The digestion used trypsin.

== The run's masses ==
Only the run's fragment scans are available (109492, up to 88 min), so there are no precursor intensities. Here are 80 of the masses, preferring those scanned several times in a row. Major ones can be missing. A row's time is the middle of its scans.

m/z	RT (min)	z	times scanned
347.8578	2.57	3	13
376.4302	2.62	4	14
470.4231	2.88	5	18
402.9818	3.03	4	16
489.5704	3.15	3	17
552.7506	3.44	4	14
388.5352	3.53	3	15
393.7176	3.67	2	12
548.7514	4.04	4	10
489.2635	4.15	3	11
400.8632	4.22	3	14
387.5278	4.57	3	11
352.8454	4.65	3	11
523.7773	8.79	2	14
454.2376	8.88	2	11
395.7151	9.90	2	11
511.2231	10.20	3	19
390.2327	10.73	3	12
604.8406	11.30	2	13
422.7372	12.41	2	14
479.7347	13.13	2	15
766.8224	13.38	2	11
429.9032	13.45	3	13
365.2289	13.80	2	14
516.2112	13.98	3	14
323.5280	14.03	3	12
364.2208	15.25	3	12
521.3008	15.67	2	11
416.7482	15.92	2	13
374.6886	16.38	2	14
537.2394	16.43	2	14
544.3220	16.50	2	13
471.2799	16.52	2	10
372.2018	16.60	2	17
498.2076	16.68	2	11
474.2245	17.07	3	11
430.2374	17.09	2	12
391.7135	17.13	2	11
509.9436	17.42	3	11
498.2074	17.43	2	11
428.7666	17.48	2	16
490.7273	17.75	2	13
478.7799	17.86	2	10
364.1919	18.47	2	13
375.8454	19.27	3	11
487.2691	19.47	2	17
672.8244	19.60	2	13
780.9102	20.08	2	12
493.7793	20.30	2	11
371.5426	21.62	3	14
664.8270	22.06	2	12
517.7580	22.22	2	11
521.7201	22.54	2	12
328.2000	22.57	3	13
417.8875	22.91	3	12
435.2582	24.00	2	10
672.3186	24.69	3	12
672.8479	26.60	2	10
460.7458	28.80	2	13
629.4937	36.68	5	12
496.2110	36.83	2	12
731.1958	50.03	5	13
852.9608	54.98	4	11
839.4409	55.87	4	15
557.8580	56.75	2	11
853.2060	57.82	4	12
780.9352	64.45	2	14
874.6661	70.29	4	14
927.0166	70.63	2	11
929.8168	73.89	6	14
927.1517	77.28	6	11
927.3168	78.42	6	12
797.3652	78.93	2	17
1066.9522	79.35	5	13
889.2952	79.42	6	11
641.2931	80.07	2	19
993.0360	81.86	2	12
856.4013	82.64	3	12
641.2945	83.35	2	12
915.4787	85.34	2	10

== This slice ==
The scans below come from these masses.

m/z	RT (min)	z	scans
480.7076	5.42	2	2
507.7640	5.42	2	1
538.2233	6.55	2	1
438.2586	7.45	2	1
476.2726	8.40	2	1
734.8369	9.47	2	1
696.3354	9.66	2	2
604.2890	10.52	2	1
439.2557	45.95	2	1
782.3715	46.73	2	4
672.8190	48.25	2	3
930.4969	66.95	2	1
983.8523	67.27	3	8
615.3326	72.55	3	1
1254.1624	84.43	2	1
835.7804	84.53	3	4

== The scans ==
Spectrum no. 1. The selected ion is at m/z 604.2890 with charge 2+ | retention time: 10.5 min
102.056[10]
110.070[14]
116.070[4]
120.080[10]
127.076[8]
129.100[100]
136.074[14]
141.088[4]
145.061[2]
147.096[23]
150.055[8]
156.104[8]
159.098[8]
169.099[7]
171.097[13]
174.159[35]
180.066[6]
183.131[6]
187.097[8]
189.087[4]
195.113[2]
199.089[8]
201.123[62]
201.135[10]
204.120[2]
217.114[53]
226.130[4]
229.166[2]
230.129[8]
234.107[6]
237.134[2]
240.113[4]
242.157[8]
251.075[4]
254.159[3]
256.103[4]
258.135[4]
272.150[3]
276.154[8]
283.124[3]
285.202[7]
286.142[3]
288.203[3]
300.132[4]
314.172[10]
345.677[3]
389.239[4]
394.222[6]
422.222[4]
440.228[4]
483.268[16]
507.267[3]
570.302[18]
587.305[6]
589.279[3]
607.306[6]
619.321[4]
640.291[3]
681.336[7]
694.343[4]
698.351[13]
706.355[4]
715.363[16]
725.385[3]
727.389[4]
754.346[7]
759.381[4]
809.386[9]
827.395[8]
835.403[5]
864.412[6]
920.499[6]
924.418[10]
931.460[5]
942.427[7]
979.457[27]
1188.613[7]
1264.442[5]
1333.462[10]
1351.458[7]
Rank 1: DIGSESTEIKE
Match confidence: 80%
Lower-ranked matches: something unlisted - 20%
Identified fragments: 102.056 immonium E | 201.123 a2 | 276.154 y2 | 286.142 b3 | 389.239 y3 | 619.321 y5 | 706.355 y6 | 835.403 y7 | 979.457 y9

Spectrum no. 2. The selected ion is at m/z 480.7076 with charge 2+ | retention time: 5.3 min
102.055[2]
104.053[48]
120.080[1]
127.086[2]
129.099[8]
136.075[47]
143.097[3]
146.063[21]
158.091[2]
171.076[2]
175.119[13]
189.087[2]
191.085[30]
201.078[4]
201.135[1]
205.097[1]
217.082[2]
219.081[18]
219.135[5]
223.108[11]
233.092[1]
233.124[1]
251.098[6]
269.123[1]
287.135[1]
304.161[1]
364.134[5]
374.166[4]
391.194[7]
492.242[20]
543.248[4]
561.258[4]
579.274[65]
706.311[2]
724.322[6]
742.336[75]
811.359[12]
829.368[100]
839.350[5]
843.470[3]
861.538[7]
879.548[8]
Rank 1: MSYSTSER
Match confidence: 99%
Identified fragments: 102.055 immonium E | 104.053 immonium M | 136.075 immonium Y | 158.091 y1-17 | 171.076 internal ST-18 | 175.119 y1 | 189.087 internal ST | 191.085 a2 | 217.082 internal SE | 219.081 b2 | 287.135 y2-17 | 304.161 y2 | 364.134 b3-18 | 374.166 y3-17 | 391.194 y3 | 492.242 y4 | 561.258 y5-18 | 579.274 y5 | 724.322 y6-18 | 742.336 y6 | 811.359 y7-18 | 829.368 y7

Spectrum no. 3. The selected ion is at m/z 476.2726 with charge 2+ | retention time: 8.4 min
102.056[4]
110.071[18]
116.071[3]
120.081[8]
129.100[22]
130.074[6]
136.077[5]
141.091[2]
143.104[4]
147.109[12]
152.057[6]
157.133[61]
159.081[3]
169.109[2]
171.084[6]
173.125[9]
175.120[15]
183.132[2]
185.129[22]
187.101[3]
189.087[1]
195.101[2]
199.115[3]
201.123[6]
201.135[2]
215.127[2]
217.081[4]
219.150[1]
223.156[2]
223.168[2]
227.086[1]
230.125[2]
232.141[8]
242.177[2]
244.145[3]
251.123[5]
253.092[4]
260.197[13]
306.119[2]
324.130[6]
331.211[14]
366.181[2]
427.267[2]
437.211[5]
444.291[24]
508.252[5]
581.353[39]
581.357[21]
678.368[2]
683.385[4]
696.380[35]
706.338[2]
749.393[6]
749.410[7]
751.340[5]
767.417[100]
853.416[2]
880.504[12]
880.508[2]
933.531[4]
Rank 1: AIADHLVGR
Match confidence: 99%
Identified fragments: 110.071 immonium H | 157.133 a2 | 175.120 y1 | 185.129 b2 | 232.141 y2 | 253.092 internal DH | 324.130 internal ADH | 331.211 y3 | 366.181 internal DHL | 427.267 y4-17 | 444.291 y4 | 508.252 b5 | 581.353 y5 | 678.368 y6-18 | 696.380 y6 | 749.410 y7-18 | 767.417 y7 | 880.504 y8

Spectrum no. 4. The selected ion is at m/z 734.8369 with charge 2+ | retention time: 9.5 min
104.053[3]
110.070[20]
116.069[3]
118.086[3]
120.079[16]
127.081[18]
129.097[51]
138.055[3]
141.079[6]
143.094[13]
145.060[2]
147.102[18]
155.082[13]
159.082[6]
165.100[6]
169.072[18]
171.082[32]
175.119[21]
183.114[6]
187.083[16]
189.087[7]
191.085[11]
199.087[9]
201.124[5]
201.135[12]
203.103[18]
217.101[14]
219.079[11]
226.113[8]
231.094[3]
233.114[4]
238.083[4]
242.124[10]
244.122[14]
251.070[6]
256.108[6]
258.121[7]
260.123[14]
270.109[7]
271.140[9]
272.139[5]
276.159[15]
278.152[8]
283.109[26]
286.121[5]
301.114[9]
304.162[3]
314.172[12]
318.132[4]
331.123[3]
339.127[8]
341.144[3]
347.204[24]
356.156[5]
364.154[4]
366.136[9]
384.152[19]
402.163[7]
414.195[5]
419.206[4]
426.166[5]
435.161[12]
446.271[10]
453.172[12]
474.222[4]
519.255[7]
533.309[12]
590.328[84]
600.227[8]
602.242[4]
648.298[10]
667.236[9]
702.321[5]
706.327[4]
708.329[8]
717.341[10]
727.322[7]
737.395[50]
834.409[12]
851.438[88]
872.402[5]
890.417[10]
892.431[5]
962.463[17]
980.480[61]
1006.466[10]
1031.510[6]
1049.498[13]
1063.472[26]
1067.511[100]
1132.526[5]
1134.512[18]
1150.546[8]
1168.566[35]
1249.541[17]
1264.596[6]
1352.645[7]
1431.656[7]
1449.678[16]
Rank 1: EGNTSENFGSVATR
Match confidence: 99%
Identified fragments: 120.079 immonium F | 145.060 internal GS | 175.119 y1 | 189.087 internal TS | 301.114 b3 | 318.132 internal TSE | 331.123 internal SEN | 347.204 y3 | 384.152 b4-18 | 402.163 b4 | 446.271 y4 | 533.309 y5 | 590.328 y6 | 600.227 b6-18 | 737.395 y7 | 834.409 y8-17 | 851.438 y8 | 962.463 y9-18 | 980.480 y9 | 1049.498 y10-18 | 1067.511 y10 | 1150.546 y11-18 | 1168.566 y11 | 1264.596 y12-18

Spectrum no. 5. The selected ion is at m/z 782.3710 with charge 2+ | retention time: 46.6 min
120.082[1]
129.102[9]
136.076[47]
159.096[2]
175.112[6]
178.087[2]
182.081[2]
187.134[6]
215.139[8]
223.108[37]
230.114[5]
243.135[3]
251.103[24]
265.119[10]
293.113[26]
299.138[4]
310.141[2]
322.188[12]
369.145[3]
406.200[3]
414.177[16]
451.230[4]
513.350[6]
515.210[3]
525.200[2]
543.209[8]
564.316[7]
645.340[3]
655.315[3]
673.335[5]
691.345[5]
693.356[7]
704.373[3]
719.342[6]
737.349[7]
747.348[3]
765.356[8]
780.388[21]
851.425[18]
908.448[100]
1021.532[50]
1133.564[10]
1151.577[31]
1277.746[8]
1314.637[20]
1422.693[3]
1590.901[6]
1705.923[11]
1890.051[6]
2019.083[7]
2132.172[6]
Rank 1: SYYELGASELEFR
Match confidence: 99%
Identified fragments: 120.082 immonium F | 136.076 immonium Y | 223.108 a2 | 243.135 internal EL | 251.103 b2 | 265.119 internal YE-28 | 293.113 internal YE | 322.188 y2 | 406.200 internal YEL | 451.230 y3 | 515.210 a4 | 525.200 b4-18 | 543.209 b4 | 564.316 y4 | 693.356 y5 | 780.388 y6 | 851.425 y7 | 908.448 y8 | 1021.532 y9
Probable second peptide in the scan: TLLEAIDAIEPPTRPTDKPLR [z=3] - 215.139 b2 | 513.350 y4 | 1590.901 y14 | 1705.923 y15 | 1890.051 y17 | 2019.083 y18 | 2132.172 y19

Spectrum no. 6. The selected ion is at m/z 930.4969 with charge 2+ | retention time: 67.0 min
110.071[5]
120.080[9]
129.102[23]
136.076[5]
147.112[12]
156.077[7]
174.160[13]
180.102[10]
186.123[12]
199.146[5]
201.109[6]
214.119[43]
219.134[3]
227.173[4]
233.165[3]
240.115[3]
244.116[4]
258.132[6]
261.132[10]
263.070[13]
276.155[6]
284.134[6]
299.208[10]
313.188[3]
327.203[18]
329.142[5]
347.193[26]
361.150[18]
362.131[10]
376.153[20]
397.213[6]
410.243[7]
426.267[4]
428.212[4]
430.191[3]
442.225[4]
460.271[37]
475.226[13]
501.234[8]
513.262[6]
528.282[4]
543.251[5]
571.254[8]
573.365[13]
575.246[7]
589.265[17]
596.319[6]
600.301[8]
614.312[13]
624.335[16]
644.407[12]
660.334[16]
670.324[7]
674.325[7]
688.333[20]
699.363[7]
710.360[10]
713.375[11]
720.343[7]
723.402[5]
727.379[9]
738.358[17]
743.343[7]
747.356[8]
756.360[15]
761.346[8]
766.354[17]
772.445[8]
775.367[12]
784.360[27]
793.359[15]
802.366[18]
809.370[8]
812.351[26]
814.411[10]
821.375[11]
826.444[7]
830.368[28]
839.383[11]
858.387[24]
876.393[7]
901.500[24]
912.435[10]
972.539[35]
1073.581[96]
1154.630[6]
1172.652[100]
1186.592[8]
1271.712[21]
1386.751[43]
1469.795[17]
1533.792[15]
Rank 1: GGVIM(+15.99)DVVTAEQAIIAEK
Match confidence: 99%
Identified fragments: 129.102 y1-18 | 147.112 y1 | 186.123 a3 | 199.146 internal VV | 214.119 b3 | 227.173 internal II | 263.070 internal M(+15.99)D | 276.155 y2 | 299.208 a4 | 313.188 internal QAI | 327.203 b4 | 347.193 y3 | 376.153 internal IM(+15.99)D | 410.243 b5-64 | 430.191 internal TAEQ | 460.271 y4 | 475.226 internal VIM(+15.99)D | 528.282 y10-18^2 | 571.254 b6-18 | 573.365 y5 | 589.265 b6 | 624.335 b7-64 | 644.407 y6 | 660.334 a7 | 670.324 b7-18 | 688.333 b7 | 723.402 b8-64 | 772.445 y7 | 901.500 y8 | 972.539 y9 | 1073.581 y10 | 1154.630 y11-18 | 1172.652 y11 | 1271.712 y12 | 1386.751 y13 | 1533.792 y14

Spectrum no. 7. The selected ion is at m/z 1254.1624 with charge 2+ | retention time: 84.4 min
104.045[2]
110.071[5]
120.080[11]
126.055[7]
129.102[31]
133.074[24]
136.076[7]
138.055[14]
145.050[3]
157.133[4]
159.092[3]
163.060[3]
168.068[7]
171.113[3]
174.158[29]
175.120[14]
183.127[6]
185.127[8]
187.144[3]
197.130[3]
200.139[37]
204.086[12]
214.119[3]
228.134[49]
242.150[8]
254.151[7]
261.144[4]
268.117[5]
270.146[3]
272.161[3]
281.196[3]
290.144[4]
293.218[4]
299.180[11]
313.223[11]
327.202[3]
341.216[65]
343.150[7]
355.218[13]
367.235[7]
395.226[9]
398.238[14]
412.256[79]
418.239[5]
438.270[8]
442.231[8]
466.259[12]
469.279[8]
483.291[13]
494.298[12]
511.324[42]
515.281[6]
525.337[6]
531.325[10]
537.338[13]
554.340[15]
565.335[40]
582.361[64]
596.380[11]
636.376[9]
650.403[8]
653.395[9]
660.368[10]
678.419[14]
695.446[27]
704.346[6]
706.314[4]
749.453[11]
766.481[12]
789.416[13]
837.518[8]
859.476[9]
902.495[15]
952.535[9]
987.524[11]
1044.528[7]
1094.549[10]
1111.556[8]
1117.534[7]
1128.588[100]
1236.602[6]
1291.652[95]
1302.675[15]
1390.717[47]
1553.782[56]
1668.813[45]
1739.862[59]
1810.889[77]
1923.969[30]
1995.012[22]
Rank 1: NLLAVAIAADYVYPEIEELKDR via the M+2 peak
Match confidence: 99%
Identified fragments: 136.076 immonium Y | 157.133 internal LA-28 | 171.113 internal AV | 175.120 y1 | 185.127 internal LA | 200.139 a2 | 228.134 b2 | 242.150 internal AVA | 290.144 y2 | 313.223 a3 | 327.202 internal AIAA | 341.216 b3 | 395.226 b4-17 | 412.256 b4 | 418.239 y3 | 494.298 b5-17 | 511.324 b5 | 531.325 y4 | 565.335 b6-17 | 582.361 b6 | 660.368 y5 | 678.419 b7-17 | 695.446 b7 | 749.453 b8-17 | 766.481 b8 | 789.416 y6 | 837.518 b9 | 902.495 y7 | 1111.556 y9-17 | 1128.588 y9 | 1291.652 y10 | 1390.717 y11 | 1553.782 y12 | 1668.813 y13 | 1739.862 y14 | 1810.889 y15 | 1923.969 y16 | 1995.012 y17

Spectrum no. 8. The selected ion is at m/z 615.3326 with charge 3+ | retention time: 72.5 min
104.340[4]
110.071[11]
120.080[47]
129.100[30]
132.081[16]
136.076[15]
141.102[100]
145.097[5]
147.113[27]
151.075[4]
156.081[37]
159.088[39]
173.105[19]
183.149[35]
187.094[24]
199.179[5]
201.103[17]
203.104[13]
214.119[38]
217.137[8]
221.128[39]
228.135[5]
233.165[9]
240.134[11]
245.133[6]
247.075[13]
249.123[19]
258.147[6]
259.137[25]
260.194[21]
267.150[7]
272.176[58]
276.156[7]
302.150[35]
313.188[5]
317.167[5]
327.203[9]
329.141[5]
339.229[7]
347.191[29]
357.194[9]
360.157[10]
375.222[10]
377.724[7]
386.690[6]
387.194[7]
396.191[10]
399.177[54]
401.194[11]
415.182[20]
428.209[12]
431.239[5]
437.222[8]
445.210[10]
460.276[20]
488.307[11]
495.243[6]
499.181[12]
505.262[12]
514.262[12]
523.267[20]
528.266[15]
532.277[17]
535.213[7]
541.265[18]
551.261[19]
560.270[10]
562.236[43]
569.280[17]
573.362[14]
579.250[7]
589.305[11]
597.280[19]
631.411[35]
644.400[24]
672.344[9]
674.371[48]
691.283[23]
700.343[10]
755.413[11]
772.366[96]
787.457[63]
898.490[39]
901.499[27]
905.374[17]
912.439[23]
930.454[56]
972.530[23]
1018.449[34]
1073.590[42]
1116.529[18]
Compared with scan 6, the neutral mass is about 16.00 Da lighter. Recurring here: that scan's y2, y3, y4, y5, y6, y8, y9 and y10. Moved by the same mass: scan 6's b7 to 672.344.
Rank 1: GGVIMDVVTAEQAIIAEK
Match confidence: 99%
Identified fragments: 147.113 y1 | 214.119 b3 | 258.147 y2-18 | 276.156 y2 | 327.203 b4 | 347.191 y3 | 377.724 y7-18^2 | 460.276 y4 | 573.362 y5 | 644.400 y6 | 672.344 b7 | 901.499 y8 | 972.530 y9 | 1073.590 y10

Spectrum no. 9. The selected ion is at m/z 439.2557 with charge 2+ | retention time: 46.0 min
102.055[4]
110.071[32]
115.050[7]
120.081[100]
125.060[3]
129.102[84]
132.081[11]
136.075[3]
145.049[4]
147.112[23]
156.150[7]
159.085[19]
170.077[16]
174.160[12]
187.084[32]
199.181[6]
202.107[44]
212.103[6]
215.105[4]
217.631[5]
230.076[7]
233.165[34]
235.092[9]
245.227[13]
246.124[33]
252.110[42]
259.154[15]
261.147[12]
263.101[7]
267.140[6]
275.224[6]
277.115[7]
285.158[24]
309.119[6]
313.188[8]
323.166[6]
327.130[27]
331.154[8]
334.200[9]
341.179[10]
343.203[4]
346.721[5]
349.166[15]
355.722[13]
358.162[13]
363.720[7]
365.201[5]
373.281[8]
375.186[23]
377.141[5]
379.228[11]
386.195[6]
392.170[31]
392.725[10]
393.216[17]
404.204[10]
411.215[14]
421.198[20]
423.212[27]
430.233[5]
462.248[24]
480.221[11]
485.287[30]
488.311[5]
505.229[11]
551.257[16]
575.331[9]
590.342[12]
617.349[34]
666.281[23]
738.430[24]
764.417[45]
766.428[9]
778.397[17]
Rank 1: LFEDLIK
Match confidence: 95%
Identified fragments: 102.055 immonium E | 120.081 immonium F | 129.102 y1-18 | 147.112 y1 | 233.165 a2 | 358.162 internal EDL | 373.281 y3 | 488.311 y4 | 505.229 b4 | 617.349 y5 | 764.417 y6

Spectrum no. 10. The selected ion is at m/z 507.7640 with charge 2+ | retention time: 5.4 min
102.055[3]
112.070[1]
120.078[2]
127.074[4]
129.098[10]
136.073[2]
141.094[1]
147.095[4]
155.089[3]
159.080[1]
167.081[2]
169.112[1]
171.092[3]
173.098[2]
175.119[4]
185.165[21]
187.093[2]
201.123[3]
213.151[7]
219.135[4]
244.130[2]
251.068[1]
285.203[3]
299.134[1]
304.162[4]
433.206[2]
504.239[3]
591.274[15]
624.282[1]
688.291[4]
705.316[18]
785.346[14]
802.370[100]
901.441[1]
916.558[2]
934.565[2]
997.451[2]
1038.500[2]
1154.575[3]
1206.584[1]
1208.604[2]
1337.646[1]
Rank 1: IVPNSAEER
Match confidence: 99%
Identified fragments: 102.055 immonium E | 175.119 y1 | 185.165 a2 | 299.134 internal PNS | 304.162 y2 | 433.206 y3 | 504.239 y4 | 591.274 y5 | 688.291 y6-17 | 705.316 y6 | 785.346 y7-17 | 802.370 y7 | 901.441 y8

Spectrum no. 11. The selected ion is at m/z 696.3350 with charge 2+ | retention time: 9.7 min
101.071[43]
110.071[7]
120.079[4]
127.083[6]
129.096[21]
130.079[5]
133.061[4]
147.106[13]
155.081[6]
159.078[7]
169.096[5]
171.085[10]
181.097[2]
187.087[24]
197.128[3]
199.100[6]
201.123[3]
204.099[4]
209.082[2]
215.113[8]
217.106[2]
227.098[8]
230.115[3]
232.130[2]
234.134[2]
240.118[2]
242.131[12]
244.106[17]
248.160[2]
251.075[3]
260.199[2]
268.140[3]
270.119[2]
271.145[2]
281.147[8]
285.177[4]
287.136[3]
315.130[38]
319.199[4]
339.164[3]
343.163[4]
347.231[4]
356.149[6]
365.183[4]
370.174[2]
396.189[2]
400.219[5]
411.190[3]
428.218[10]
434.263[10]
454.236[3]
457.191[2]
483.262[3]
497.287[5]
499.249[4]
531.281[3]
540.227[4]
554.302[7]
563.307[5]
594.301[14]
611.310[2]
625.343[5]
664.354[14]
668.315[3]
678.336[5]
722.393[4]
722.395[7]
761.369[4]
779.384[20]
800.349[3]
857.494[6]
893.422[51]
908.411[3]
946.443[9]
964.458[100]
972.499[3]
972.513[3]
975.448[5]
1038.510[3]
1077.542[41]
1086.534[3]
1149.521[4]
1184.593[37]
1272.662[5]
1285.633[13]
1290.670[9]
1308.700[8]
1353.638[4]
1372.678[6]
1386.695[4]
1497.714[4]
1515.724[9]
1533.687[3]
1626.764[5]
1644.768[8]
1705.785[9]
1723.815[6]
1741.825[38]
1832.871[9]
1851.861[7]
Rank 1: ADQLANDTESSLK
Match confidence: 99%
Identified fragments: 101.071 immonium Q | 159.078 a2 | 260.199 y2 | 287.136 a3 | 315.130 b3 | 347.231 y3 | 400.219 a4 | 411.190 b4-17 | 428.218 b4 | 434.263 y4 | 499.249 b5 | 563.307 y5 | 594.301 y11-18^2 | 664.354 y6 | 761.369 y7-18 | 779.384 y7 | 893.422 y8 | 946.443 y9-18 | 964.458 y9 | 1077.542 y10

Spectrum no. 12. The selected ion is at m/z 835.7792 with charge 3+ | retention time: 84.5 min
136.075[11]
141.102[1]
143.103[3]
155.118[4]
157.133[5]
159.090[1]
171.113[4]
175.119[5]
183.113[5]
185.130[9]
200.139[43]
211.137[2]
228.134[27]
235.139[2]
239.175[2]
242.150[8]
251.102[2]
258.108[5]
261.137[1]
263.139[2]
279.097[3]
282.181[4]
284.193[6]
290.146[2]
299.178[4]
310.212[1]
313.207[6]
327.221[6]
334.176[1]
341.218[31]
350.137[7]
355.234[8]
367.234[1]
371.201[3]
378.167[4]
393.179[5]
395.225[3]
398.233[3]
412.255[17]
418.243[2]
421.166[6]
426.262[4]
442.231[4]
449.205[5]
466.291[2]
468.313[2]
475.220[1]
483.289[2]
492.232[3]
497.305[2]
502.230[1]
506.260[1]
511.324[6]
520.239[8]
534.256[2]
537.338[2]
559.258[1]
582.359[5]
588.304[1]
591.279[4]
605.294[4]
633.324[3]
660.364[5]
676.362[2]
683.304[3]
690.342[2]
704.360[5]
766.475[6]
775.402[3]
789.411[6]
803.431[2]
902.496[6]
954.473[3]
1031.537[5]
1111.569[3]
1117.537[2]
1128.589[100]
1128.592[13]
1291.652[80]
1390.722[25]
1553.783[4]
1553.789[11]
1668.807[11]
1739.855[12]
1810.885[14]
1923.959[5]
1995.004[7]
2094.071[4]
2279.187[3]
Rank 1: NLLAVAIAADYVYPEIEELKDR
Match confidence: 99%
Identified fragments: 136.075 immonium Y | 157.133 internal LA-28 | 171.113 internal AV | 175.119 y1 | 185.130 internal LA | 200.139 a2 | 228.134 b2 | 242.150 internal AVA | 251.102 internal DY-28 | 258.108 internal AAD | 263.139 internal YV | 279.097 internal DY | 290.146 y2 | 341.218 b3 | 350.137 internal ADY | 355.234 internal LAVA | 378.167 internal DYV | 395.225 b4-17 | 412.255 b4 | 418.243 y3 | 449.205 internal ADYV | 511.324 b5 | 582.359 b6 | 660.364 y5 | 766.475 b8 | 789.411 y6 | 902.496 y7 | 1031.537 y8 | 1111.569 y9-17 | 1128.589 y9 | 1291.652 y10 | 1390.722 y11 | 1553.783 y12 | 1668.807 y13 | 1739.855 y14 | 1810.885 y15 | 1923.959 y16 | 1995.004 y17 | 2094.071 y18

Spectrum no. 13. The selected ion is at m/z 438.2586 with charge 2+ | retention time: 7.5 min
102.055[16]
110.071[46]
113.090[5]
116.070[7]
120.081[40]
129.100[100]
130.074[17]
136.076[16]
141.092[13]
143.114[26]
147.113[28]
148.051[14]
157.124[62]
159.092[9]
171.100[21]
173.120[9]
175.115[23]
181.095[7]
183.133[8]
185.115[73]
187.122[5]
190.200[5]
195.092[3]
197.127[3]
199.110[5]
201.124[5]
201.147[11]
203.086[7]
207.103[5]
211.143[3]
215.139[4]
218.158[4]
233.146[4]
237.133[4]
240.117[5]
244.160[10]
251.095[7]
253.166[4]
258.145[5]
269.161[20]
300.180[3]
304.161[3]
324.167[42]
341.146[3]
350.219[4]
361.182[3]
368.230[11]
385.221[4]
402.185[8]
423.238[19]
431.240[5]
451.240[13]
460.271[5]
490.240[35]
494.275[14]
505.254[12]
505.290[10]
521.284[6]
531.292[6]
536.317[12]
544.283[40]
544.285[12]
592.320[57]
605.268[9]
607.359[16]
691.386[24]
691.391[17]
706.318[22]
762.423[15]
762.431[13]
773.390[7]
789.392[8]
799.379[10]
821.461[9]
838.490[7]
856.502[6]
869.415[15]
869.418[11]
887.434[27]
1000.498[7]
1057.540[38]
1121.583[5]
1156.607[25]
Rank 1: LAVSHVIH
Match confidence: 90%
Identified fragments: 110.071 immonium H | 269.161 y2 | 350.219 y3-18 | 368.230 y3 | 505.290 y4 | 592.320 y5 | 607.359 b6 | 691.391 y6 | 762.423 y7

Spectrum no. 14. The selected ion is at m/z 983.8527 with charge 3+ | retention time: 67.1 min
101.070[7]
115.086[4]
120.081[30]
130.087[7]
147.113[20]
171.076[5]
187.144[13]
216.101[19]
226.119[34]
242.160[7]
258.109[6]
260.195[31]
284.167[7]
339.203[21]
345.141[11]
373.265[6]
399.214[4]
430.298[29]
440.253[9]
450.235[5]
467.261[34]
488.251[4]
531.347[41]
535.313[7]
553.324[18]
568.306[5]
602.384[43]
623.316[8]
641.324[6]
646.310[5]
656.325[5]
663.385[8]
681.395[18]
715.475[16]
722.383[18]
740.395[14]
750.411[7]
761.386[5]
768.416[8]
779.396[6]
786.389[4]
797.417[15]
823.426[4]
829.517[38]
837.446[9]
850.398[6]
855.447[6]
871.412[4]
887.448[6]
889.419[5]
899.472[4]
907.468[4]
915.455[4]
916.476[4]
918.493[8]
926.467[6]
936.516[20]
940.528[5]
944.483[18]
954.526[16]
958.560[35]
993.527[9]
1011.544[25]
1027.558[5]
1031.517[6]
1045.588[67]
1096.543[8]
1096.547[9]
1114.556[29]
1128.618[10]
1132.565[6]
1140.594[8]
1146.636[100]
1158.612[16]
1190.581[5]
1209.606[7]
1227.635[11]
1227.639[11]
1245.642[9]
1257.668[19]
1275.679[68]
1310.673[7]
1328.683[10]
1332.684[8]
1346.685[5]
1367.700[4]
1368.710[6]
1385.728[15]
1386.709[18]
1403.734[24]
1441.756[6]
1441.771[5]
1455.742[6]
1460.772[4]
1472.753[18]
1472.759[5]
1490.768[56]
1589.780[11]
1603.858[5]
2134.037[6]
Rank 1: LTPQLQSSVGFSTLSQETSENLATGILK
Match confidence: 99%
Identified fragments: 101.070 immonium Q | 120.081 immonium F | 130.087 y1-17 | 147.113 y1 | 187.144 y3^2 | 226.119 internal PQ | 258.109 internal QE | 260.195 y2 | 339.203 internal PQL | 345.141 internal SQE | 430.298 y4 | 440.253 b4 | 467.261 internal PQLQ | 531.347 y5 | 553.324 b5 | 602.384 y6 | 641.324 internal PQLQSS | 663.385 b6-18 | 681.395 b6 | 715.475 y7 | 750.411 b7-18 | 768.416 b7 | 829.517 y8 | 837.446 b8-18 | 855.447 b8 | 887.448 y17-18^2 | 936.516 b9-18 | 940.528 y9-18 | 954.526 b9 | 958.560 y9 | 993.527 b10-18 | 1011.544 b10 | 1027.558 y10-18 | 1045.588 y10 | 1128.618 y11-18 | 1140.594 b11-18 | 1146.636 y11 | 1158.612 b11 | 1190.581 y23-17^2 | 1227.635 b12-18 | 1245.642 b12 | 1257.668 y12-18 | 1275.679 y12 | 1310.673 y25-18^2 | 1328.683 b13-18 | 1346.685 b13 | 1385.728 y13-18 | 1386.709 y13-17 | 1403.734 y13 | 1441.771 b14-18 | 1472.759 y14-18 | 1490.768 y14 | 1603.858 y15

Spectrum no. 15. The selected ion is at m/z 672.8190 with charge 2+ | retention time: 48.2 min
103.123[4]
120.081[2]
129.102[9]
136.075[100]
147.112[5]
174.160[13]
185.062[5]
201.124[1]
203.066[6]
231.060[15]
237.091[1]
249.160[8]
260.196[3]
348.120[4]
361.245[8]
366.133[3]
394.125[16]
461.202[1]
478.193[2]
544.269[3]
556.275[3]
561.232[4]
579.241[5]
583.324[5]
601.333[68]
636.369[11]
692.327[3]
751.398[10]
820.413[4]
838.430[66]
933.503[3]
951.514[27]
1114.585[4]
Rank 1: DDYLSDFQTLK
Match confidence: 99%
Identified fragments: 120.081 immonium F | 129.102 y1-18 | 136.075 immonium Y | 147.112 y1 | 201.124 internal LS | 203.066 a2 | 231.060 b2 | 260.196 y2 | 361.245 y3 | 366.133 a3 | 394.125 b3 | 478.193 internal SDFQ | 636.369 y5 | 751.398 y6 | 820.413 y7-18 | 838.430 y7 | 933.503 y8-18 | 951.514 y8 | 1114.585 y9

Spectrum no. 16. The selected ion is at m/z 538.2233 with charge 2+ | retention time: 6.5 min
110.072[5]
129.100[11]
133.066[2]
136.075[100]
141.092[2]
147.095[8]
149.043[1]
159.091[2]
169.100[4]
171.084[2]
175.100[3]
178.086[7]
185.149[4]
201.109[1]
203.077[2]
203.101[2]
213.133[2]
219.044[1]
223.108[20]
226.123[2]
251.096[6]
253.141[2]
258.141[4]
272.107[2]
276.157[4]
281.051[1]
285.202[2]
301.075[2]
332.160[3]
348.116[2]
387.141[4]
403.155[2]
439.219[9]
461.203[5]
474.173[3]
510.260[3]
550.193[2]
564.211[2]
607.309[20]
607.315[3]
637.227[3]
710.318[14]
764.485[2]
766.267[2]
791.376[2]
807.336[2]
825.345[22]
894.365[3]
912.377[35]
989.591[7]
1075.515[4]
Rank 1: YSDCPAYEK
Match confidence: 99%
Identified fragments: 136.075 immonium Y | 219.044 internal DC | 223.108 a2 | 272.107 internal CPA | 276.157 y2 | 332.160 internal PAY | 348.116 b3-18 | 439.219 y3 | 461.203 internal PAYE | 510.260 y4 | 607.309 y5 | 637.227 b6 | 710.318 y6 | 807.336 y7-18 | 825.345 y7 | 894.365 y8-18 | 912.377 y8

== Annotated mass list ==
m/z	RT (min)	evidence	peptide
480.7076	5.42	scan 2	MSYSTSER
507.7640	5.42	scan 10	IVPNSAEER
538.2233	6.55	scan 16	YSDCPAYEK
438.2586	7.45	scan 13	LAVSHVIH
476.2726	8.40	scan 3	AIADHLVGR
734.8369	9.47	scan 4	EGNTSENFGSVATR
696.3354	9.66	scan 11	ADQLANDTESSLK
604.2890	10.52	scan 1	DIGSESTEIKE (uncertain)
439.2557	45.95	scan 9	LFEDLIK
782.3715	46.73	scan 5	SYYELGASELEFR
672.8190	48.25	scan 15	DDYLSDFQTLK
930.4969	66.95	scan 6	GGVIM(+15.99)DVVTAEQAIIAEK
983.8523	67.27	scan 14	LTPQLQSSVGFSTLSQETSENLATGILK
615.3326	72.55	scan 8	GGVIMDVVTAEQAIIAEK
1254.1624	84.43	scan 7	NLLAVAIAADYVYPEIEELKDR via the M+2 peak
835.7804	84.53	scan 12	NLLAVAIAADYVYPEIEELKDR